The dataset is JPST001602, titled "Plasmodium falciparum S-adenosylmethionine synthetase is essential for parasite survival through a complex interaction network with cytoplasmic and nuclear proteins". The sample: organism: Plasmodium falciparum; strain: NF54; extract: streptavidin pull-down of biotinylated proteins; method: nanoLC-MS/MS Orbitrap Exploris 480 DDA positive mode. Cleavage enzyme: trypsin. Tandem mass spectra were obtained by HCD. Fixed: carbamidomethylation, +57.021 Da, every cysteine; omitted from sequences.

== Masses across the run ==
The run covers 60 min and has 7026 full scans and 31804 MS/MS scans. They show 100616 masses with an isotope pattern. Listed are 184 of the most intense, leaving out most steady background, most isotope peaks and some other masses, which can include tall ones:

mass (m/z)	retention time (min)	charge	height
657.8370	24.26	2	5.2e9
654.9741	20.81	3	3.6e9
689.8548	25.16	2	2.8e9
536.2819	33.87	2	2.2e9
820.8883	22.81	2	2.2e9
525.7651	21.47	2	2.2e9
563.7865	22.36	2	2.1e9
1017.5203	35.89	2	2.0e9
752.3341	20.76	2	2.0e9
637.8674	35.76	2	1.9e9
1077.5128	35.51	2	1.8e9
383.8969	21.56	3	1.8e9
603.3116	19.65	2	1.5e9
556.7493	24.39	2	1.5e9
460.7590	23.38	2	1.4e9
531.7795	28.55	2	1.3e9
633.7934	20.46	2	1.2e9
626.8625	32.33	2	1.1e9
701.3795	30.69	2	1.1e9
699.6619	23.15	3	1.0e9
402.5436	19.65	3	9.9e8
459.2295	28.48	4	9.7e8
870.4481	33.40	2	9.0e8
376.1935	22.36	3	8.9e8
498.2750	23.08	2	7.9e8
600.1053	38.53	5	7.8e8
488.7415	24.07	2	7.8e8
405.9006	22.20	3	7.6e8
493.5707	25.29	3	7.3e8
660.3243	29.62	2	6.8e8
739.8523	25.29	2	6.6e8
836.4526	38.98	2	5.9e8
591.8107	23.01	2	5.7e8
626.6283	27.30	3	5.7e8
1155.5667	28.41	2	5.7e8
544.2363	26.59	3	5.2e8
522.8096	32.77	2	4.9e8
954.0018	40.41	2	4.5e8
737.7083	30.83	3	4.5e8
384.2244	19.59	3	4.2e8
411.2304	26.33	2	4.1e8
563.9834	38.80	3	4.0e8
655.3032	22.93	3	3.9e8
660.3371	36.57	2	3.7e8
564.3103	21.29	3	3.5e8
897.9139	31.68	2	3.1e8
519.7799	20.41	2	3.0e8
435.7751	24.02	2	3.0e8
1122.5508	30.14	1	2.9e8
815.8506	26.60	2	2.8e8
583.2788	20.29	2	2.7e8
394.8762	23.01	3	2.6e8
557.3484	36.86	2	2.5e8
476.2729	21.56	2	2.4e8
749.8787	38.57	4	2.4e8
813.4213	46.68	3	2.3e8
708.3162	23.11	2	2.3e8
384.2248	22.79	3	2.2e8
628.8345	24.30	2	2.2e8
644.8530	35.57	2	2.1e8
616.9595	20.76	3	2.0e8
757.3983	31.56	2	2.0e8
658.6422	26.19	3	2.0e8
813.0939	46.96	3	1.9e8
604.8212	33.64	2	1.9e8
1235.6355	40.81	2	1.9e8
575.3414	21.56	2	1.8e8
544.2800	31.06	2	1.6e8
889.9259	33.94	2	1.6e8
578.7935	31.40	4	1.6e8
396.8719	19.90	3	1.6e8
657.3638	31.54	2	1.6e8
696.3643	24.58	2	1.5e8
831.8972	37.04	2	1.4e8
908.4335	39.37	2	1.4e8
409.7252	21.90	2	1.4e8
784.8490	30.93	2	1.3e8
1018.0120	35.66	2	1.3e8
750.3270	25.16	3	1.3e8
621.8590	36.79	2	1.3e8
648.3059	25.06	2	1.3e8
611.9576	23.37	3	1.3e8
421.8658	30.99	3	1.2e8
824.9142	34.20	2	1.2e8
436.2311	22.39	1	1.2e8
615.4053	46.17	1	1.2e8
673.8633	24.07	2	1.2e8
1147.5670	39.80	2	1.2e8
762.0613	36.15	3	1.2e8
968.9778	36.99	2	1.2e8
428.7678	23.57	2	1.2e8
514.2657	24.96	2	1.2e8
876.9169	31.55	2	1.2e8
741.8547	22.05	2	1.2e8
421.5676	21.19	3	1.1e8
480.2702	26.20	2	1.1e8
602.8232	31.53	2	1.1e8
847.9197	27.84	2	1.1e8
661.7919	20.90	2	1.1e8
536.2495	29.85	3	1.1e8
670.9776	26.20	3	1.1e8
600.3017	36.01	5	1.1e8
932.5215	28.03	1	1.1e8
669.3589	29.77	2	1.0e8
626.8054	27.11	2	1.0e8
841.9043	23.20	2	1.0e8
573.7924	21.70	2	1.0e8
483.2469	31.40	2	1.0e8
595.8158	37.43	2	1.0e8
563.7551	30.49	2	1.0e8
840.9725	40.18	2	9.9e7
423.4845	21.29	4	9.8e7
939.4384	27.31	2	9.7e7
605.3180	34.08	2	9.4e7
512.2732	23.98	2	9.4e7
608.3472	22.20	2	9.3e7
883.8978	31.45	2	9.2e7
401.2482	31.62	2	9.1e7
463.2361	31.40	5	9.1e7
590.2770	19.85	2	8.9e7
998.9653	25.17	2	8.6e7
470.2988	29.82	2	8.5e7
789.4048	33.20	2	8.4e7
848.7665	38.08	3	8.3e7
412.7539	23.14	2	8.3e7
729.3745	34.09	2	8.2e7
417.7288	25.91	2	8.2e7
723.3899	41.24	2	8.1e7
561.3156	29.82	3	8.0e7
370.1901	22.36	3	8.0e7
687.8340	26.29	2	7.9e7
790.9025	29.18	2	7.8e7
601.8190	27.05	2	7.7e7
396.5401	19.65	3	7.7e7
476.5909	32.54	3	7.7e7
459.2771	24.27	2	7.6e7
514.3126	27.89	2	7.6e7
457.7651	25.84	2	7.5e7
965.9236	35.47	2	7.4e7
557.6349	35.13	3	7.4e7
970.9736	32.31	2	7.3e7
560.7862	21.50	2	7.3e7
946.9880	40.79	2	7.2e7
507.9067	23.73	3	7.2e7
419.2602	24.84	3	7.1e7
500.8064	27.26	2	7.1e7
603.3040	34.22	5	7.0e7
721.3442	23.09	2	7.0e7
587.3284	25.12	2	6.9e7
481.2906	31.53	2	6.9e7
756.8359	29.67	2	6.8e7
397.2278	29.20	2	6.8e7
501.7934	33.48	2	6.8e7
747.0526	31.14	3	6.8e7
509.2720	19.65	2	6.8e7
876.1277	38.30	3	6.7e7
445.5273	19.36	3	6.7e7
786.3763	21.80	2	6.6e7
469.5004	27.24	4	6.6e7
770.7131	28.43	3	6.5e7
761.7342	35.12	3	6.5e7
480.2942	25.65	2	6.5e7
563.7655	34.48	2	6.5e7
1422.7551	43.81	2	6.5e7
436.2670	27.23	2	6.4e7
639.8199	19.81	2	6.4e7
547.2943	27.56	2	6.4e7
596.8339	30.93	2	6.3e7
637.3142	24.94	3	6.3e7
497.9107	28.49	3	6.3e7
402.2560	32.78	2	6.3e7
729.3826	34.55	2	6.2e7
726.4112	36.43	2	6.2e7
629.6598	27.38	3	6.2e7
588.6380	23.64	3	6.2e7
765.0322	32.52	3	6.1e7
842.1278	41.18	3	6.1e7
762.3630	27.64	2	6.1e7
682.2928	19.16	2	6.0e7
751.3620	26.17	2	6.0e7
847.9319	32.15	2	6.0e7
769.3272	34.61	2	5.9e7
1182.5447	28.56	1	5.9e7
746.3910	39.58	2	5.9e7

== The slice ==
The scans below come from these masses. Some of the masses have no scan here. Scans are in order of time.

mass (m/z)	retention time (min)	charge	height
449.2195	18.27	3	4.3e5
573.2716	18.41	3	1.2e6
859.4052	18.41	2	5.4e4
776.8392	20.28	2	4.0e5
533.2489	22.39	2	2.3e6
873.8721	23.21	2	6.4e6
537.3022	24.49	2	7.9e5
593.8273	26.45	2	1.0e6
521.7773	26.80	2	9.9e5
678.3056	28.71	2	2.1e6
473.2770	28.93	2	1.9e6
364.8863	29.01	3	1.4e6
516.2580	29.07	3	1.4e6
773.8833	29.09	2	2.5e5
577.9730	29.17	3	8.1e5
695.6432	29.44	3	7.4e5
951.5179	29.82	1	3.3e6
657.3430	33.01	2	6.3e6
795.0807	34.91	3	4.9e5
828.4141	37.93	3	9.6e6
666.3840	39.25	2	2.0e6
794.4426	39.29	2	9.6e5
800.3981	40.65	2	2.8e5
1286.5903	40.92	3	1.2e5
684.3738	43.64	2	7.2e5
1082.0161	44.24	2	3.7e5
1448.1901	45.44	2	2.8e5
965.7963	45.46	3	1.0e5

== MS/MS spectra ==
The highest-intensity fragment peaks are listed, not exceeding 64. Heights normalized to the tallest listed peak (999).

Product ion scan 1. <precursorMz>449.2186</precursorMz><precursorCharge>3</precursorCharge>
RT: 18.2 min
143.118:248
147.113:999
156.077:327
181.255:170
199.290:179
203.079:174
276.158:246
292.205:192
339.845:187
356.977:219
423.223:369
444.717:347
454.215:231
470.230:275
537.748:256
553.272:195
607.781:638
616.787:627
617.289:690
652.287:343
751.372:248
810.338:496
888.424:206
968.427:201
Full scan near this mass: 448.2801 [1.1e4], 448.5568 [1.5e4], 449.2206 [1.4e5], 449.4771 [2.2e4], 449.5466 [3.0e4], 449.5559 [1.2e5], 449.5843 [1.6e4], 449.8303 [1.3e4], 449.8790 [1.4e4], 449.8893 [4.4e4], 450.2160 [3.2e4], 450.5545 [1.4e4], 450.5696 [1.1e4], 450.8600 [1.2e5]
Best hit: IGTGEHVNDFEK - 99%
Ions assigned: 147.113 -> y1; 276.158 -> y2; 423.223 -> y3; 652.287 -> y5; 751.372 -> y6; 888.424 -> y7; 444.717 -> y7++; 537.748 -> y9++; 616.787 -> y11++; 607.781 -> y11-H2O++; 143.118 -> a2; 617.289 -> y11++ 13C

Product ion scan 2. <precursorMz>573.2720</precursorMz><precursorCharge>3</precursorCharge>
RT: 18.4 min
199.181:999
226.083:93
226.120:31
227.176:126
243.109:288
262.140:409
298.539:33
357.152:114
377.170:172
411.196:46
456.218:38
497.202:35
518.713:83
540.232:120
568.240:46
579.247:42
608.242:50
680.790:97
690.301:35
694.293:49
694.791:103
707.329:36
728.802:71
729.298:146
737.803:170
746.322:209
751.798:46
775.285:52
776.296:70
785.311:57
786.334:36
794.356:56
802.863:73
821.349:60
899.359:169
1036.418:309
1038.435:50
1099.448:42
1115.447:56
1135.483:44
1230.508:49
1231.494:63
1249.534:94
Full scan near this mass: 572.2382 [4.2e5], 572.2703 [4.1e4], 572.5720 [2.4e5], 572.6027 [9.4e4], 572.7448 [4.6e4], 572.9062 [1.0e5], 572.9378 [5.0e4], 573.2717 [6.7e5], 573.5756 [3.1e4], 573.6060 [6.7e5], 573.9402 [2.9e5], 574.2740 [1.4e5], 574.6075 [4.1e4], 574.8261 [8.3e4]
Best hit: LINQNVHNNMYDDK - 99%
Ions assigned: 262.140 -> y2; 377.170 -> y3; 540.232 -> y4; 785.311 -> y6; 899.359 -> y7; 1036.418 -> y8; 518.713 -> y8++; 1135.483 -> y9; 568.240 -> y9++; 1249.534 -> y10; 746.322 -> y12++; 802.863 -> y13++; 227.176 -> b2; 680.790 -> y11-NH3++; 737.803 -> y12-NH3++; 794.356 -> y13-NH3++; 199.181 -> a2; 243.109 -> NQ internal; 357.152 -> NQN internal; 456.218 -> NQNV internal

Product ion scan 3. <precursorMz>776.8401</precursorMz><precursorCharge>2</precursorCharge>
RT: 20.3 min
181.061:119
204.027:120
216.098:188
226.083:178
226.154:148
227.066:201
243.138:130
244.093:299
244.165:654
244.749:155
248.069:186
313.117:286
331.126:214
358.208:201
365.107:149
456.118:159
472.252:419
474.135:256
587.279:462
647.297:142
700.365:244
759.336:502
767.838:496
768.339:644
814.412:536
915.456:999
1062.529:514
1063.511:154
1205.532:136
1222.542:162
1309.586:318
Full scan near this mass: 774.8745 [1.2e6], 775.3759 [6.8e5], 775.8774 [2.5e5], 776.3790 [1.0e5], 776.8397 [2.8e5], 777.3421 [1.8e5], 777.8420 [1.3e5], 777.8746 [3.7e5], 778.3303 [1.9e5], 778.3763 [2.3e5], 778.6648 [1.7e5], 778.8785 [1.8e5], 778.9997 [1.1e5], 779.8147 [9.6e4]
Best hit: QDSCFTNIDNNPK - 99%
Ions assigned: 244.165 -> y2; 358.208 -> y3; 472.252 -> y4; 587.279 -> y5; 700.365 -> y6; 814.412 -> y7; 915.456 -> y8; 1062.529 -> y9; 1222.542 -> y10; 1309.586 -> y11; 244.093 -> b2; 331.126 -> b3; 226.154 -> y2-H2O; 1205.532 -> y10-NH3; 226.083 -> b2-H2O; 227.066 -> b2-NH3; 313.117 -> b3-H2O; 474.135 -> b4-NH3; 216.098 -> a2; 767.838 -> precursor-H2O++; 248.069 -> SC internal; 768.339 -> precursor-H2O++ 13C

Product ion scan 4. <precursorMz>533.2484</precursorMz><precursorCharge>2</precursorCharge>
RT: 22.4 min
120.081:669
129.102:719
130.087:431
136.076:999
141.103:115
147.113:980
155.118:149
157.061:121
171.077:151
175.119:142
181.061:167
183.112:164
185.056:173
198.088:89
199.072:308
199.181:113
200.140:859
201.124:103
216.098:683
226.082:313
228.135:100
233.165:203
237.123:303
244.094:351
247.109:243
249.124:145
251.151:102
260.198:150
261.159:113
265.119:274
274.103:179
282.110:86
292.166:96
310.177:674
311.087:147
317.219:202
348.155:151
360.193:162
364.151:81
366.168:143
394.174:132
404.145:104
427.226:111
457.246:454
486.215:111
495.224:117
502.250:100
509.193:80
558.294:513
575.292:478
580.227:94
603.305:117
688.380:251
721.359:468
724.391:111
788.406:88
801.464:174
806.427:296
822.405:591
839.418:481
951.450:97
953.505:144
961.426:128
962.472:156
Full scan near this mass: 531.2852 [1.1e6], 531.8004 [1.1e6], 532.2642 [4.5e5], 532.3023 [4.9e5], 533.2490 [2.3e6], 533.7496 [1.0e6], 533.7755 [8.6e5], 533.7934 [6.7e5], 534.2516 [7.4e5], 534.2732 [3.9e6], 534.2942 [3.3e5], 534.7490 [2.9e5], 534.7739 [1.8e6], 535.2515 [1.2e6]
Best hit: NETYTFYK - 99%
Ions assigned: 147.113 -> y1; 310.177 -> y2; 457.246 -> y3; 558.294 -> y4; 721.359 -> y5; 822.405 -> y6; 951.450 -> y7; 244.094 -> b2; 129.102 -> y1-H2O; 130.087 -> y1-NH3; 292.166 -> y2-H2O; 226.082 -> b2-H2O; 216.098 -> a2; 237.123 -> TY-CO internal; 247.109 -> TY-H2O internal; 249.124 -> TF internal; 265.119 -> TY internal; 348.155 -> TYT-H2O internal; 366.168 -> TYT internal; 120.081 -> F immonium; 136.076 -> Y immonium

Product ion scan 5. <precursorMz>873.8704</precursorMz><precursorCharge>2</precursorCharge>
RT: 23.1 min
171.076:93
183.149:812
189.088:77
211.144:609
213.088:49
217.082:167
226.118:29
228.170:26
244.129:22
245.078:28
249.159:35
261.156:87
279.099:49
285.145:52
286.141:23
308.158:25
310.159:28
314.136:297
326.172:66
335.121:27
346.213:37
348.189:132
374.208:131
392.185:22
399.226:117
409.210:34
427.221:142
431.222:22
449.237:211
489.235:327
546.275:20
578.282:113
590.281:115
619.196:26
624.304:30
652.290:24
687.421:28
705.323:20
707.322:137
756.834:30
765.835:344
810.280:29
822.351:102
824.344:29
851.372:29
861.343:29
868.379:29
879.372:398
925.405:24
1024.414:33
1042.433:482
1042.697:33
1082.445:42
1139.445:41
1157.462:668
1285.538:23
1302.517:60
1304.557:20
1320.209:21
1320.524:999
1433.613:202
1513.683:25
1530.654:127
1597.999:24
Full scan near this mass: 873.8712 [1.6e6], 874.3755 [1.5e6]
Best hit: TDPLYDYGDEETSNK - 99%
Ions assigned: 261.156 -> y2; 348.189 -> y3; 449.237 -> y4; 578.282 -> y5; 707.322 -> y6; 822.351 -> y7; 879.372 -> y8; 1042.433 -> y9; 1157.462 -> y10; 1320.524 -> y11; 1433.613 -> y12; 1530.654 -> y13; 765.835 -> y13++; 217.082 -> b2; 314.136 -> b3; 427.221 -> b4; 590.281 -> b5; 868.379 -> b7; 925.405 -> b8; 244.129 -> y2-NH3; 431.222 -> y4-H2O; 1024.414 -> y9-H2O; 1139.445 -> y10-H2O; 1302.517 -> y11-H2O; 756.834 -> y13-H2O++; 409.210 -> b4-H2O; 189.088 -> a2; 286.141 -> a3; 399.226 -> a4; 183.149 -> PL-CO internal; 211.144 -> PL internal; 213.088 -> DP internal; 245.078 -> DE internal; 279.099 -> YD internal; 326.172 -> DPL internal; 374.208 -> PLY internal; 392.185 -> LYD internal; 489.235 -> DPLY internal

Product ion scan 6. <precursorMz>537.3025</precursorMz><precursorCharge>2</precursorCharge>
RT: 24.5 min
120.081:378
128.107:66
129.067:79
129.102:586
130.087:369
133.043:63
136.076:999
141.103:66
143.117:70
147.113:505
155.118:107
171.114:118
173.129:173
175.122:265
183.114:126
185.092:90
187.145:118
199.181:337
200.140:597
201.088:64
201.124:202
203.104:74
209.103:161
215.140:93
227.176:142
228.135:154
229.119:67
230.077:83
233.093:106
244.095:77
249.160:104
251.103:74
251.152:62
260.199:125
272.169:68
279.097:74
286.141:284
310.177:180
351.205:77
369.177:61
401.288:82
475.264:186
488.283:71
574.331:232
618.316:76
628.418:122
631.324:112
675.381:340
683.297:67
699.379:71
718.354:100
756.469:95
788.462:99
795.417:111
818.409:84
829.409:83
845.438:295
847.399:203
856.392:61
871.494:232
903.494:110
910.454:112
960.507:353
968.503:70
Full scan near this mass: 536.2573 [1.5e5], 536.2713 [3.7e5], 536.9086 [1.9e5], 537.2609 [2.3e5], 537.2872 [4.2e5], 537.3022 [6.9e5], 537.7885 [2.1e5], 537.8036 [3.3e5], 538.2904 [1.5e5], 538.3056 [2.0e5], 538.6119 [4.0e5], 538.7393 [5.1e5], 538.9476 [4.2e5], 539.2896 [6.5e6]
Best hit: IGDLTVSVNR - 99%
Ions assigned: 175.122 -> y1; 475.264 -> y4; 574.331 -> y5; 675.381 -> y6; 788.462 -> y7; 903.494 -> y8; 960.507 -> y9; 171.114 -> b2; 286.141 -> b3; 143.117 -> a2

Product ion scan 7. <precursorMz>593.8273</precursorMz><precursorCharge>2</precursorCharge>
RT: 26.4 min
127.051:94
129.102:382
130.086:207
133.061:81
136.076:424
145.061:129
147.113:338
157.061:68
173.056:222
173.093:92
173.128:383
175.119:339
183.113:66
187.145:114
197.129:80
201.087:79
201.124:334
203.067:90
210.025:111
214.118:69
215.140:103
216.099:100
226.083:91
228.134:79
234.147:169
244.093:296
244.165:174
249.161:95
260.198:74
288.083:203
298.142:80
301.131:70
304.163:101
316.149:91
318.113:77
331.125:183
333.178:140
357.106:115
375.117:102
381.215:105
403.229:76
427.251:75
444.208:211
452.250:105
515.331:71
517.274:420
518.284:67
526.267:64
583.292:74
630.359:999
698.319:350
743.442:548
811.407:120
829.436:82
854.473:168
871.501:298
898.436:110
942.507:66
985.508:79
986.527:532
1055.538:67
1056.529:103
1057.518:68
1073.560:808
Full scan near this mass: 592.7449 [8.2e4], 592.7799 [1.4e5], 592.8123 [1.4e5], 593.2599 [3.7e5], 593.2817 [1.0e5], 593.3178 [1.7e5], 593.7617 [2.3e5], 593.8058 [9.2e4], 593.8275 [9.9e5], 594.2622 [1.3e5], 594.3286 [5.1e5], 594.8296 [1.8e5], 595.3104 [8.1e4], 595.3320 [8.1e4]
Best hit: ISDQILNVER - 99%
Ions assigned: 175.119 -> y1; 304.163 -> y2; 403.229 -> y3; 517.274 -> y4; 630.359 -> y5; 743.442 -> y6; 871.501 -> y7; 986.527 -> y8; 1073.560 -> y9; 201.124 -> b2; 316.149 -> b3; 444.208 -> b4; 854.473 -> y7-NH3; 427.251 -> y7-H2O++; 1056.529 -> y9-NH3; 183.113 -> b2-H2O; 298.142 -> b3-H2O; 173.128 -> a2; 203.067 -> SD internal; 214.118 -> NV internal; 216.099 -> DQ-CO internal; 228.134 -> LN internal; 244.093 -> DQ internal; 331.125 -> SDQ internal
Probably mixed in: DGDSIDMAFSK (2+, m/z 593.26): 147.113 -> y1; 173.056 -> b2; 234.147 -> y2; 288.083 -> b3; 375.117 -> b4; 381.215 -> y3; 452.250 -> y4; 583.292 -> y5; 698.319 -> y6; 811.407 -> y7; 898.436 -> y8

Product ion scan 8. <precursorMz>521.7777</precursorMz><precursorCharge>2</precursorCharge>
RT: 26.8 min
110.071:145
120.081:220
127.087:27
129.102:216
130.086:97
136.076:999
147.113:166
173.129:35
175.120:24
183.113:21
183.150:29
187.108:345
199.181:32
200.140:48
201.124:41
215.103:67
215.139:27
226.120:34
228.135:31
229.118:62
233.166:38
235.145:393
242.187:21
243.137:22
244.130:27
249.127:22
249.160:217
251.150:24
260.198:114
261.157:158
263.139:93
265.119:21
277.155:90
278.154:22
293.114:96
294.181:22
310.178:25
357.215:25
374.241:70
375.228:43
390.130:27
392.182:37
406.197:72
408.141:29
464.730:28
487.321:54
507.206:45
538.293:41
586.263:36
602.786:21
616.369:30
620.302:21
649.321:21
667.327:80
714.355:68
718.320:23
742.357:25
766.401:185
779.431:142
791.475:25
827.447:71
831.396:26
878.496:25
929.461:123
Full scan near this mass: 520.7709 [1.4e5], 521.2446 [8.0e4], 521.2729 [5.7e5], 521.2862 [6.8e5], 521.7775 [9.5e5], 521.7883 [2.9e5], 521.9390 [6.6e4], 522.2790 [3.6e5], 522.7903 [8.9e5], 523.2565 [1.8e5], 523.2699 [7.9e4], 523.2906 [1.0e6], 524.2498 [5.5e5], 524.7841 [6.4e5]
Best hit: IYVEYDLK - 99%
Ions assigned: 147.113 -> y1; 260.198 -> y2; 375.228 -> y3; 538.293 -> y4; 667.327 -> y5; 766.401 -> y6; 929.461 -> y7; 277.155 -> b2; 129.102 -> y1-H2O; 130.086 -> y1-NH3; 242.187 -> y2-H2O; 357.215 -> y3-H2O; 649.321 -> y5-H2O; 249.160 -> a2; 201.124 -> VE-CO internal; 229.118 -> VE internal; 265.119 -> EY-CO internal; 293.114 -> EY internal; 390.130 -> EYD-H2O internal; 392.182 -> YVE internal; 408.141 -> EYD internal; 136.076 -> Y immonium
Probably mixed in: YVYEILNK (2+, m/z 521.29): 261.157 -> y2; 263.139 -> b2; 374.241 -> y3; 616.369 -> y5; 779.431 -> y6; 878.496 -> y7

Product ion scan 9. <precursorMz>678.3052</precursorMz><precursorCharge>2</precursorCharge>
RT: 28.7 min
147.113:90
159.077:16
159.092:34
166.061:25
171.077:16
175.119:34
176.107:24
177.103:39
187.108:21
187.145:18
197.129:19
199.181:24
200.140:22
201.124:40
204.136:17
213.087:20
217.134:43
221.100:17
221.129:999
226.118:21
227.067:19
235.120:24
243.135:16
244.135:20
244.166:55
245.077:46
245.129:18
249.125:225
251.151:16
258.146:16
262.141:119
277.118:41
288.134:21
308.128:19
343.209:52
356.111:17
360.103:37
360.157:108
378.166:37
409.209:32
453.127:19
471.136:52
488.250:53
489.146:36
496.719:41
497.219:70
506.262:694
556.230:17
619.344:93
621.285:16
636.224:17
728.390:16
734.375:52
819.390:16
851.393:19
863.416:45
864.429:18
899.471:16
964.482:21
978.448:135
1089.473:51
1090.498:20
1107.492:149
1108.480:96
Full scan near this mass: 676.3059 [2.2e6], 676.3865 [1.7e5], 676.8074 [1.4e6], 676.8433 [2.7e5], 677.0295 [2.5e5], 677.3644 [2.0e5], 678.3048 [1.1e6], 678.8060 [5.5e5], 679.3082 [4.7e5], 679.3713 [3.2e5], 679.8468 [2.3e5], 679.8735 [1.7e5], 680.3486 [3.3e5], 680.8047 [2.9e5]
Best hit: TFEDEDIPFDK - 99%
Ions assigned: 147.113 -> y1; 262.141 -> y2; 409.209 -> y3; 506.262 -> y4; 619.344 -> y5; 734.375 -> y6; 863.416 -> y7; 978.448 -> y8; 1107.492 -> y9; 249.125 -> b2; 378.166 -> b3; 488.250 -> y4-H2O; 1089.473 -> y9-H2O; 360.157 -> b3-H2O; 221.129 -> a2; 217.134 -> PF-CO internal; 227.067 -> ED-H2O internal; 245.077 -> ED internal; 245.129 -> PF internal; 277.118 -> FE internal; 360.103 -> DED internal; 489.146 -> EDED internal

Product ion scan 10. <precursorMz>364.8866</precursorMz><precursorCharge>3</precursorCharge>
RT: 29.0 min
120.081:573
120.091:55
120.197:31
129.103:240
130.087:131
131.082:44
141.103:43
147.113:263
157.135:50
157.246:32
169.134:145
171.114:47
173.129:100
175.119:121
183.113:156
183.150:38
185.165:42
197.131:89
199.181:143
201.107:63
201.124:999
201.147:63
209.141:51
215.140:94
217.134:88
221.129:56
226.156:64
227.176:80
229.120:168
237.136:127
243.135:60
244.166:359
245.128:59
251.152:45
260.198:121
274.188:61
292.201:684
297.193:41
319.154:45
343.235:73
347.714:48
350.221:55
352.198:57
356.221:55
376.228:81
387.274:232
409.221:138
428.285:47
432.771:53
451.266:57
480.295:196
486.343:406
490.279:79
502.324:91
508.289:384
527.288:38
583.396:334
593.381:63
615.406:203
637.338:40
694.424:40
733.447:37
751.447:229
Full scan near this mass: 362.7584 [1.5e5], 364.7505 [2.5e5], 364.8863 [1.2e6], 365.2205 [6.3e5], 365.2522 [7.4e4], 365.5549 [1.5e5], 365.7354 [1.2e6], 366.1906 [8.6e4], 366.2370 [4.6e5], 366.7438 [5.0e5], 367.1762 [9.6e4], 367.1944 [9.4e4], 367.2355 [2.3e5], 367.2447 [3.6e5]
Best hit: LDLGTIHVPK - 99%
Ions assigned: 147.113 -> y1; 244.166 -> y2; 343.235 -> y3; 480.295 -> y4; 593.381 -> y5; 297.193 -> y5++; 694.424 -> y6; 347.714 -> y6++; 751.447 -> y7; 376.228 -> y7++; 251.152 -> y7+++; 432.771 -> y8++; 490.279 -> y9++; 229.120 -> b2; 129.103 -> y1-H2O; 130.087 -> y1-NH3; 226.156 -> y2-H2O; 733.447 -> y7-H2O; 201.124 -> a2; 350.221 -> IHV internal; 352.198 -> TIH internal; 409.221 -> GTIH internal; 451.266 -> TIHV internal

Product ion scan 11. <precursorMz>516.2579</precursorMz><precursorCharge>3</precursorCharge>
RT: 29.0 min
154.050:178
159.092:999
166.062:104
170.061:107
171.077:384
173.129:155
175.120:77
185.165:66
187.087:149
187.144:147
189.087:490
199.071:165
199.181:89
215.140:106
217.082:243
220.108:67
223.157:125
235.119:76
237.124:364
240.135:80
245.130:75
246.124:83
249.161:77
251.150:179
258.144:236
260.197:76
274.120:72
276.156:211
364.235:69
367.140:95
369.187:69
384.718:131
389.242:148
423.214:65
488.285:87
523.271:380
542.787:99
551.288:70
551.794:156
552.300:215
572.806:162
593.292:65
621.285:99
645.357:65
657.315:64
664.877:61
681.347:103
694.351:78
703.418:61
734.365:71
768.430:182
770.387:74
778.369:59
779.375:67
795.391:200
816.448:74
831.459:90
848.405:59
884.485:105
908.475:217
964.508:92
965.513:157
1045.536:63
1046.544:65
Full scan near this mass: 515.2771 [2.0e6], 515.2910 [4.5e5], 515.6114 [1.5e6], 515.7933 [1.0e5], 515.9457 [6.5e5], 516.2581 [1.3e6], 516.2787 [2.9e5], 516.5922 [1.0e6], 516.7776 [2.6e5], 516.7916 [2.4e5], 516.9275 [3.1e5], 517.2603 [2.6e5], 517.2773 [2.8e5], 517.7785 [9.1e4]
Best hit: ESWVHINEYIEK - 99%
Ions assigned: 276.156 -> y2; 389.242 -> y3; 552.300 -> y4; 681.347 -> y5; 795.391 -> y6; 908.475 -> y7; 1045.536 -> y8; 523.271 -> y8++; 572.806 -> y9++; 217.082 -> b2; 258.144 -> y2-H2O; 778.369 -> y6-NH3; 199.071 -> b2-H2O; 621.285 -> b5-H2O; 734.365 -> b6-H2O; 848.405 -> b7-H2O; 189.087 -> a2; 223.157 -> HI-CO internal; 246.124 -> SW-CO internal; 251.150 -> HI internal; 274.120 -> SW internal; 423.214 -> WVH internal; 159.092 -> W immonium; 1046.544 -> y8 13C

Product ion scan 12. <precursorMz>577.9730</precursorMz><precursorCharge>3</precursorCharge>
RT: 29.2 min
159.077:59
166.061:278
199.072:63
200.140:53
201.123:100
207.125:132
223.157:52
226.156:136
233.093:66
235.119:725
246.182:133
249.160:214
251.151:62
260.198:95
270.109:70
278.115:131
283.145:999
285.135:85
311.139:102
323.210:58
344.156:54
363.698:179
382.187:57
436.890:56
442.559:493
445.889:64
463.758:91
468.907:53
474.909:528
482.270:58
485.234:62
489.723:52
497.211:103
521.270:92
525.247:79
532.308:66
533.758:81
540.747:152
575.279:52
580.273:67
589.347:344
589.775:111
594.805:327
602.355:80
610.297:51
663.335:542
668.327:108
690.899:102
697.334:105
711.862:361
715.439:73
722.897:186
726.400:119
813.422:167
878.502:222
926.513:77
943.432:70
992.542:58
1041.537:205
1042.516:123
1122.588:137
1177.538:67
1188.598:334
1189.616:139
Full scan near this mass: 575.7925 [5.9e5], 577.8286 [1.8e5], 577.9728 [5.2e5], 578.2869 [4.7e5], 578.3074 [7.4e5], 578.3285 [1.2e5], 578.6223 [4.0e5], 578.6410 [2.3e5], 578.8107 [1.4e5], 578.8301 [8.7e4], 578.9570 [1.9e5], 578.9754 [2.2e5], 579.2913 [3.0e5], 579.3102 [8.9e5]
Best hit: ASEPPKPLNYM[Oxidation]DILK - 90%
Ions assigned: 260.198 -> y2; 1122.588 -> y9; 722.897 -> y12++; 482.270 -> y12+++; 159.077 -> b2; 690.899 -> y12-CH4SO++; 270.109 -> b3-H2O

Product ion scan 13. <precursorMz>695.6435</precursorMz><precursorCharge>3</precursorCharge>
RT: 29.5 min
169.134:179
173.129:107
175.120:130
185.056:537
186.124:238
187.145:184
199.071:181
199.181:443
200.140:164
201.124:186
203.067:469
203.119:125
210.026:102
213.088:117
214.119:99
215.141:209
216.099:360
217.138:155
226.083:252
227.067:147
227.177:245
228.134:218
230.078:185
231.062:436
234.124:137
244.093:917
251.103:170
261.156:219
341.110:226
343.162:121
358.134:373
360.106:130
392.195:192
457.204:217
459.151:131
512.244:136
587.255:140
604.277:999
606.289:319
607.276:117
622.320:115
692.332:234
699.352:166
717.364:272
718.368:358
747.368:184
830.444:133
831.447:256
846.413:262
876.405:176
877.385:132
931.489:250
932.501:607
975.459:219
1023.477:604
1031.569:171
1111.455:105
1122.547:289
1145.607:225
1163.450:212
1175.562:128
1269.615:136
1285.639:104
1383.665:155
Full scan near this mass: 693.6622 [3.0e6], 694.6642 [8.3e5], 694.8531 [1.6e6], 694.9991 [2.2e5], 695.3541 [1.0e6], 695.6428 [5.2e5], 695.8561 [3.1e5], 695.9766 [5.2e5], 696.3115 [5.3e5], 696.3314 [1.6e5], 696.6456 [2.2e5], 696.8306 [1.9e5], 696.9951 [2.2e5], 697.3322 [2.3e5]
Best hit: DDEDNLNFVFENNKEDK - 99%
Ions assigned: 747.368 -> y6; 876.405 -> y7; 1023.477 -> y8; 512.244 -> y8++; 1122.547 -> y9; 1269.615 -> y10; 1383.665 -> y11; 692.332 -> y11++; 231.062 -> b2; 360.106 -> b3; 203.067 -> a2

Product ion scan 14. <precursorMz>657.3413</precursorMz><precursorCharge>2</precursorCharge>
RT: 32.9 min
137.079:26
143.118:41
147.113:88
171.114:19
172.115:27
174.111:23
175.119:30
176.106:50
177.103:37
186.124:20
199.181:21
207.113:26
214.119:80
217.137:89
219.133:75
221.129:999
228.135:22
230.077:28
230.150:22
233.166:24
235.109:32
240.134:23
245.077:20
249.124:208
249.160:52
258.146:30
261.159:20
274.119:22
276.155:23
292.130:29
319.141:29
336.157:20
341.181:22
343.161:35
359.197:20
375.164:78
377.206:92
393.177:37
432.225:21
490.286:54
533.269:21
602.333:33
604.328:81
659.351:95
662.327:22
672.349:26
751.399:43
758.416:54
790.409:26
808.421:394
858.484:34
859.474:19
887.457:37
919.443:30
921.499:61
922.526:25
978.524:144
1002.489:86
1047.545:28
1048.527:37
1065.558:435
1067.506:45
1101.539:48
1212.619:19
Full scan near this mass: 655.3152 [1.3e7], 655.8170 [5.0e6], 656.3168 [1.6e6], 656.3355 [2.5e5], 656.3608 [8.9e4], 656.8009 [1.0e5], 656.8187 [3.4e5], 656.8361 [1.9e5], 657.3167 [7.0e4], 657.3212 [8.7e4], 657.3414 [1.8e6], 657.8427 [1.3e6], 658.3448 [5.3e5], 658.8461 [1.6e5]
Best hit: TFSGIGFNLTEK - 99%
Ions assigned: 147.113 -> y1; 276.155 -> y2; 377.206 -> y3; 490.286 -> y4; 604.328 -> y5; 751.399 -> y6; 808.421 -> y7; 921.499 -> y8; 978.524 -> y9; 1065.558 -> y10; 1212.619 -> y11; 249.124 -> b2; 336.157 -> b3; 393.177 -> b4; 258.146 -> y2-H2O; 359.197 -> y3-H2O; 790.409 -> y7-H2O; 1047.545 -> y10-H2O; 1048.527 -> y10-NH3; 375.164 -> b4-H2O; 221.129 -> a2; 143.118 -> GI-CO internal; 171.114 -> GI internal; 207.113 -> FS-CO internal; 228.135 -> NL internal; 235.109 -> FS internal; 274.119 -> FSG-H2O internal; 292.130 -> FSG internal; 319.141 -> GFN internal; 432.225 -> IGFN internal

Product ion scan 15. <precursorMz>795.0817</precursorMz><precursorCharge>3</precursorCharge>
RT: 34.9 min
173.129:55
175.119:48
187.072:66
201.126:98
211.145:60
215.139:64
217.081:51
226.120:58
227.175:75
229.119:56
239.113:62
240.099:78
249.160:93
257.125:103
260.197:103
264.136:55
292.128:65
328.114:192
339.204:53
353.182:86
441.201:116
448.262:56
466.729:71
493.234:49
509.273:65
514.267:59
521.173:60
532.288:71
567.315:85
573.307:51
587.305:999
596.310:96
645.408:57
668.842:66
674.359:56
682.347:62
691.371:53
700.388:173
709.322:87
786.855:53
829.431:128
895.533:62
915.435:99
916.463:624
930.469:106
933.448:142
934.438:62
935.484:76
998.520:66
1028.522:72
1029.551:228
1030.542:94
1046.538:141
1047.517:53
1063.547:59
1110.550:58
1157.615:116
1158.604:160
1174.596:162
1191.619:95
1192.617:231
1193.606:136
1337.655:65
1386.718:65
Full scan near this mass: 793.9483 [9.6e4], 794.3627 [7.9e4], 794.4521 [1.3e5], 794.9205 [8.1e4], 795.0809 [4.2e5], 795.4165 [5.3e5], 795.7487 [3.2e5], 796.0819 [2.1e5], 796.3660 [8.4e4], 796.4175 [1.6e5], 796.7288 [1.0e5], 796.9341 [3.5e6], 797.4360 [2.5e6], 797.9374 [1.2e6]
Best hit: QQLIAHN[Deamidated]GSIQYISEIPDDLK - 90%
Ions assigned: 260.197 -> y2; 587.305 -> y5; 700.388 -> y6; 829.431 -> y7; 916.463 -> y8; 1029.551 -> y9; 1192.617 -> y10; 915.435 -> y16++; 257.125 -> b2; 1063.547 -> b10; 532.288 -> b10++; 1191.619 -> b11; 596.310 -> b11++; 998.520 -> y18-H2O++; 239.113 -> b2-H2O; 240.099 -> b2-NH3; 353.182 -> b3-NH3; 674.359 -> b6-NH3; 933.448 -> b9-NH3; 466.729 -> b9-H2O++; 1046.538 -> b10-NH3; 1174.596 -> b11-NH3; 1337.655 -> b12-NH3; 668.842 -> b12-H2O++; 1110.550 -> b20-NH3++; 211.145 -> IP internal; 217.081 -> SE internal; 227.175 -> LI internal; 229.119 -> DL internal; 264.136 -> QY-CO internal; 292.128 -> QY internal; 328.114 -> PDD internal; 441.201 -> IPDD internal

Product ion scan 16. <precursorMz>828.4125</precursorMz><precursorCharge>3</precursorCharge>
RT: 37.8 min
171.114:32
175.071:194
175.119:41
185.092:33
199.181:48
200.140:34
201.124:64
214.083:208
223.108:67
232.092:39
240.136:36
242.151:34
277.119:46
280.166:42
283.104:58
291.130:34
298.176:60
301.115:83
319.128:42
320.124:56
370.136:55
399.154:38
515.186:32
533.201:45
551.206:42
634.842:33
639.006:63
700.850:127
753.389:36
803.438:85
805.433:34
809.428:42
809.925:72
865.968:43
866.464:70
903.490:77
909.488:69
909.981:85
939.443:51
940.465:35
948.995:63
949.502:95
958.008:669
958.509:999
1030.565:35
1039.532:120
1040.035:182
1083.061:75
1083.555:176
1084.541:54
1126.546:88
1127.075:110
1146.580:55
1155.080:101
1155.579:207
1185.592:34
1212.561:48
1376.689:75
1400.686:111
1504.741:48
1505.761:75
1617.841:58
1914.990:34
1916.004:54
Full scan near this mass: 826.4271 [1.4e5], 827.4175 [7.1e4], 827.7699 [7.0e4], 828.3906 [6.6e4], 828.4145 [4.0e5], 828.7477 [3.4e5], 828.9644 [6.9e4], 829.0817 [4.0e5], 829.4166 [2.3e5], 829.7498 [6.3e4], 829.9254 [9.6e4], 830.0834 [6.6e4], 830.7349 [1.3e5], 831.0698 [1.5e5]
Best hit: no confident match

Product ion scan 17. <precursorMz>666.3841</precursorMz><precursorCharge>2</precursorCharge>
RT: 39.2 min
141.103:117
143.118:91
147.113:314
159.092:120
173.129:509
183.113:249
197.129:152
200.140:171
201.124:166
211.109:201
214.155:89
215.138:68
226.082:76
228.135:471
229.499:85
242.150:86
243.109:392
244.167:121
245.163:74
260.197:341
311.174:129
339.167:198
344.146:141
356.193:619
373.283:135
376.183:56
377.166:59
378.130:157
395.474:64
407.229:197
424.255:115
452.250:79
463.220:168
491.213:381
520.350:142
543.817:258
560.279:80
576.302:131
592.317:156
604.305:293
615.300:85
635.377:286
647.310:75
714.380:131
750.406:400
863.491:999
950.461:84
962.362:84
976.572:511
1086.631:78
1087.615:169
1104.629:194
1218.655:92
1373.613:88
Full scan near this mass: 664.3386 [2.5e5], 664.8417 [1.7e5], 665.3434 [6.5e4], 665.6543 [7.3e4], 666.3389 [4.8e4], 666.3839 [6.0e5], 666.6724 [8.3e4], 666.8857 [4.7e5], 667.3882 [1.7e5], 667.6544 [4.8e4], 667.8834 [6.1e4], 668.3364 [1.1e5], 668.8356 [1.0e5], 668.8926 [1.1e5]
Best hit: INQIIDDFILK - 99%
Ions assigned: 147.113 -> y1; 260.197 -> y2; 373.283 -> y3; 520.350 -> y4; 635.377 -> y5; 750.406 -> y6; 863.491 -> y7; 976.572 -> y8; 1104.629 -> y9; 228.135 -> b2; 356.193 -> b3; 1086.631 -> y9-H2O; 1087.615 -> y9-NH3; 543.817 -> y9-H2O++; 211.109 -> b2-NH3; 339.167 -> b3-NH3; 452.250 -> b4-NH3; 200.140 -> a2; 214.155 -> QI-CO internal; 242.150 -> QI internal; 243.109 -> NQ internal; 344.146 -> IDD internal; 378.130 -> DDF internal; 491.213 -> IDDF internal

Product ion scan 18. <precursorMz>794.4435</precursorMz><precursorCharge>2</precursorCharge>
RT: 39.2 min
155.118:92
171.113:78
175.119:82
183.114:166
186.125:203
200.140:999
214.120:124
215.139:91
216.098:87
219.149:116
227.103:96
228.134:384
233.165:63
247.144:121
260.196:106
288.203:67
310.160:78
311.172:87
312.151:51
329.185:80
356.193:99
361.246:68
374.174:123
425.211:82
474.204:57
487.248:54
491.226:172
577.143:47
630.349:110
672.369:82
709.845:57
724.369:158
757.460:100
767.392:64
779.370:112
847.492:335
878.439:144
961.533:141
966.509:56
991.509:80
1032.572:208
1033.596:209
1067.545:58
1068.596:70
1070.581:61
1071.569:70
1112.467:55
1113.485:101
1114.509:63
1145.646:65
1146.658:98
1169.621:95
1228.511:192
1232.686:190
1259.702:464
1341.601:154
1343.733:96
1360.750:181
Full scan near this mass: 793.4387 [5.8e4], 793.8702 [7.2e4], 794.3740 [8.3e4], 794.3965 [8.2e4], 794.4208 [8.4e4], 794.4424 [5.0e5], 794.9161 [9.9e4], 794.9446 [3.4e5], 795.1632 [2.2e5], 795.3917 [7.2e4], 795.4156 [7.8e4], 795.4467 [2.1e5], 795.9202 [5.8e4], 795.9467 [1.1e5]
Best hit: NIQSLANPFEITLK - 99%
Ions assigned: 260.196 -> y2; 361.246 -> y3; 847.492 -> y7; 961.533 -> y8; 1032.572 -> y9; 1145.646 -> y10; 1232.686 -> y11; 1360.750 -> y12; 228.134 -> b2; 356.193 -> b3; 1343.733 -> y12-NH3; 672.369 -> y12-NH3++; 425.211 -> b4-H2O; 724.369 -> b7-NH3; 200.140 -> a2; 215.139 -> IT internal; 216.098 -> QS internal; 374.174 -> PFE internal

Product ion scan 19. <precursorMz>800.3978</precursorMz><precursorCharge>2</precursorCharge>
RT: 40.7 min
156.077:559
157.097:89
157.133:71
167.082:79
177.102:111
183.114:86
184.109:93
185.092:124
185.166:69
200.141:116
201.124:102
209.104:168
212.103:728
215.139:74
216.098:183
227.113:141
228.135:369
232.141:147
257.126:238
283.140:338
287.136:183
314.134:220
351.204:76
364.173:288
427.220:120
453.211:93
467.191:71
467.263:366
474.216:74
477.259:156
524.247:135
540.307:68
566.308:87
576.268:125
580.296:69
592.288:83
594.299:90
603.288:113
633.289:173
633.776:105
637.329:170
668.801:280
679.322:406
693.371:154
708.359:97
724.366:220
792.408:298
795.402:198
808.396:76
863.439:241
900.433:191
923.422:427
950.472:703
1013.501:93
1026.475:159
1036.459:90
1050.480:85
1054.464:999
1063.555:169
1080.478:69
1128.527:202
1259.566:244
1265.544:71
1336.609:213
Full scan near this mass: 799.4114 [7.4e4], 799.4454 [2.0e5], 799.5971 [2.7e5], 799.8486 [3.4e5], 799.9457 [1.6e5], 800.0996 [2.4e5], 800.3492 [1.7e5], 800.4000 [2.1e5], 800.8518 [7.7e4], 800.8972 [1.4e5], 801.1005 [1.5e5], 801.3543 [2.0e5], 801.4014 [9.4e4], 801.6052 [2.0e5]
Best hit: LNIMDIYNLYDGR - 90%
Ions assigned: 232.141 -> y2; 900.433 -> y7; 1013.501 -> y8; 1128.527 -> y9; 1259.566 -> y10; 228.135 -> b2; 863.439 -> b7; 200.141 -> a2

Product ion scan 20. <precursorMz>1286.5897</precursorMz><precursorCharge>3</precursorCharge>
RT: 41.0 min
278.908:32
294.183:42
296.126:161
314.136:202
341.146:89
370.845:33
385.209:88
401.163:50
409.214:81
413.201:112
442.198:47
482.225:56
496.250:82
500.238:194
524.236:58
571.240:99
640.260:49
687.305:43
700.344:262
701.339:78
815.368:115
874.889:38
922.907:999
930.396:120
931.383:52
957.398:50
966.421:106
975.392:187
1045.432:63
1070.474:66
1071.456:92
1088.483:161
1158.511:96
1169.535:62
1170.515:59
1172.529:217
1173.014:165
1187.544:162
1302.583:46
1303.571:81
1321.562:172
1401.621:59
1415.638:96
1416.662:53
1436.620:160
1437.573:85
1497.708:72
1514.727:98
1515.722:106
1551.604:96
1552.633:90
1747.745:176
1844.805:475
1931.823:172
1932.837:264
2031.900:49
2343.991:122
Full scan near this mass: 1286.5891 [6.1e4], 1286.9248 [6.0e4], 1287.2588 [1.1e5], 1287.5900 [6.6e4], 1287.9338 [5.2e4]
Best hit: DVIPENTESTTDLVPSEVSPPVDDYLDDDGFSSFR - 99%
Ions assigned: 409.214 -> y3; 496.250 -> y4; 700.344 -> y6; 815.368 -> y7; 930.396 -> y8; 1045.432 -> y9; 1158.511 -> y10; 1321.562 -> y11; 1436.620 -> y12; 1551.604 -> y13; 1747.745 -> y15; 1844.805 -> y16; 922.907 -> y16++; 1931.823 -> y17; 966.421 -> y17++; 2343.991 -> y21; 1172.529 -> y21++; 1187.544 -> b11; 1302.583 -> b12; 1415.638 -> b13; 1514.727 -> b14; 571.240 -> y10-NH3++; 1303.571 -> y11-H2O; 957.398 -> y17-H2O++; 1071.456 -> y19-H2O++; 1169.535 -> b11-H2O; 1170.515 -> b11-NH3; 1497.708 -> b14-NH3; 294.183 -> PPV internal; 296.126 -> PSE-H2O internal; 314.136 -> PSE internal; 341.146 -> PEN internal; 413.201 -> VPSE internal; 500.238 -> PSEVS internal; 524.236 -> PPVDD internal; 687.305 -> PPVDDY internal; 1515.722 -> b14 13C; 1932.837 -> y17 13C

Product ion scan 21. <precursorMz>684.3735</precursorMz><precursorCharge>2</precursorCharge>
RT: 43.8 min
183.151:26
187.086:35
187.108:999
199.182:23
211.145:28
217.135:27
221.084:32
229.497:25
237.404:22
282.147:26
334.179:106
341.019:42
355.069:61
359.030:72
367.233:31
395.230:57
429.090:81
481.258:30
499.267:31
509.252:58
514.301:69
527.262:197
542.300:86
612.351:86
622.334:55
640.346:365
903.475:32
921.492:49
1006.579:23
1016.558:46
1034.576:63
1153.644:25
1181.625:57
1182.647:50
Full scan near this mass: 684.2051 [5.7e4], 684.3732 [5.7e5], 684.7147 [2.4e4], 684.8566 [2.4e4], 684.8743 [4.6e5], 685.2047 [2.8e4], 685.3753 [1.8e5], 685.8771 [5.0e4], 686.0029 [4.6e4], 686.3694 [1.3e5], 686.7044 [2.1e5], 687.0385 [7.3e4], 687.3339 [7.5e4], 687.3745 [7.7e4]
Best hit: EFLHLPPSIFPA - 90%
Ions assigned: 187.108 -> y2; 334.179 -> y3; 527.262 -> b4; 640.346 -> b5; 921.492 -> b8; 1034.576 -> b9; 1181.625 -> b10; 509.252 -> b4-H2O; 622.334 -> b5-H2O; 903.475 -> b8-H2O; 1016.558 -> b9-H2O; 499.267 -> a4; 612.351 -> a5; 1006.579 -> a9; 1153.644 -> a10; 183.151 -> LP-CO internal; 211.145 -> LP internal; 282.147 -> PPS internal; 395.230 -> LPPS internal; 542.300 -> PPSIF internal

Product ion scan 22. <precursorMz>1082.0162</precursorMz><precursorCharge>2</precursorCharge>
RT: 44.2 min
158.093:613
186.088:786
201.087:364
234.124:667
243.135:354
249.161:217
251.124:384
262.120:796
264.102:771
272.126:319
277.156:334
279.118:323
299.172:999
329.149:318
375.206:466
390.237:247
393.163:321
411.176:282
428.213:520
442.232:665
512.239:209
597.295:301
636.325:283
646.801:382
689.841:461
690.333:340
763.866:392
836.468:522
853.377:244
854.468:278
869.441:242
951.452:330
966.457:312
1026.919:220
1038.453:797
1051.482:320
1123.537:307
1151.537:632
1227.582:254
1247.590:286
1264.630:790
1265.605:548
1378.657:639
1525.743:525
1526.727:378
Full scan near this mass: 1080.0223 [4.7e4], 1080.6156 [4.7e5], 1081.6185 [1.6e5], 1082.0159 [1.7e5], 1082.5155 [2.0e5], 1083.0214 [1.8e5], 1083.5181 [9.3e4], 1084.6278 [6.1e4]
Best hit: NAIETQDEHIINFLNFMN - 99%
Ions assigned: 264.102 -> y2; 411.176 -> y3; 186.088 -> b2; 299.172 -> b3; 428.213 -> b4; 1038.453 -> b9; 1151.537 -> b10; 1264.630 -> b11; 1378.657 -> b12; 689.841 -> b12++; 1525.743 -> b13; 393.163 -> y3-H2O; 512.239 -> b5-NH3; 1247.590 -> b11-NH3; 158.093 -> a2; 1123.537 -> a10; 234.124 -> NF-CO internal; 243.135 -> IE internal; 251.124 -> FM-CO internal; 262.120 -> NF internal; 279.118 -> FM internal; 375.206 -> INF internal

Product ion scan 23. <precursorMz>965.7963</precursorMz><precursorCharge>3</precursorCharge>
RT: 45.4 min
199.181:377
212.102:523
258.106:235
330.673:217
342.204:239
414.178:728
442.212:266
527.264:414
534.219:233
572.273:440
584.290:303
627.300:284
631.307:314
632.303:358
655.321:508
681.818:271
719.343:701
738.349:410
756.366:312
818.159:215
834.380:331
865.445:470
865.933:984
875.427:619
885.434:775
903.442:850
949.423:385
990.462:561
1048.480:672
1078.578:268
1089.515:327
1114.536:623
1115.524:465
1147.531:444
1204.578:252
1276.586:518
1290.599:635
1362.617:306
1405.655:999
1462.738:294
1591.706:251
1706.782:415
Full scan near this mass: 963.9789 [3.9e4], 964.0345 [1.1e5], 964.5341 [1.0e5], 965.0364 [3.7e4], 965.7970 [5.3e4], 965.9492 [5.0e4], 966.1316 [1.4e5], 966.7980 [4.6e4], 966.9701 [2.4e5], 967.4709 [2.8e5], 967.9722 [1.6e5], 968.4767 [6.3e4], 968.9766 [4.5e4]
Best hit: [Acetyl]-AYHLGATFPNFTATASNVDGVFDFYK - 99%
Ions assigned: 572.273 -> y4; 719.343 -> y5; 875.427 -> y7; 990.462 -> y8; 1089.515 -> y9; 1290.599 -> y11; 414.178 -> b3; 527.264 -> b4; 584.290 -> b5; 655.321 -> b6; 756.366 -> b7; 903.442 -> b8; 1114.536 -> b10; 631.307 -> b11++; 681.818 -> b12++; 1147.531 -> y21-H2O++; 738.349 -> b7-H2O; 885.434 -> b8-H2O; 212.102 -> PN internal; 632.303 -> PNFTAT internal

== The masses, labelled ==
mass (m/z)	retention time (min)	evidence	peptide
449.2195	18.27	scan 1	IGTGEHVNDFEK
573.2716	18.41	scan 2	LINQNVHNNMYDDK
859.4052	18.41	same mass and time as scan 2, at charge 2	LINQNVHNNMYDDK
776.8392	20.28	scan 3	QDSCFTNIDNNPK
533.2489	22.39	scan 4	NETYTFYK
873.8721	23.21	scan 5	TDPLYDYGDEETSNK
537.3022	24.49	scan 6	IGDLTVSVNR
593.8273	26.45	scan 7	ISDQILNVER
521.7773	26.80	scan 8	IYVEYDLK
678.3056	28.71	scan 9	TFEDEDIPFDK
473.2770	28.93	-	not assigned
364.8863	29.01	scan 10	LDLGTIHVPK
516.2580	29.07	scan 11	ESWVHINEYIEK
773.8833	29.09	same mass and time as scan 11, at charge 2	ESWVHINEYIEK
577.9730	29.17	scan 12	ASEPPKPLNYM[Oxidation]DILK
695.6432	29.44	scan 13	DDEDNLNFVFENNKEDK
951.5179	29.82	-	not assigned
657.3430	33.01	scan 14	TFSGIGFNLTEK
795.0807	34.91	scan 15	QQLIAHN[Deamidated]GSIQYISEIPDDLK
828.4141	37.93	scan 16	not assigned
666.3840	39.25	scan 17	INQIIDDFILK
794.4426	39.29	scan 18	NIQSLANPFEITLK
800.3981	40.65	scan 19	LNIMDIYNLYDGR
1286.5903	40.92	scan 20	DVIPENTESTTDLVPSEVSPPVDDYLDDDGFSSFR
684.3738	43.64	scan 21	EFLHLPPSIFPA
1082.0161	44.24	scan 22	NAIETQDEHIINFLNFMN
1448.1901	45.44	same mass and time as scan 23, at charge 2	[Acetyl]-AYHLGATFPNFTATASNVDGVFDFYK
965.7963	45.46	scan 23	[Acetyl]-AYHLGATFPNFTATASNVDGVFDFYK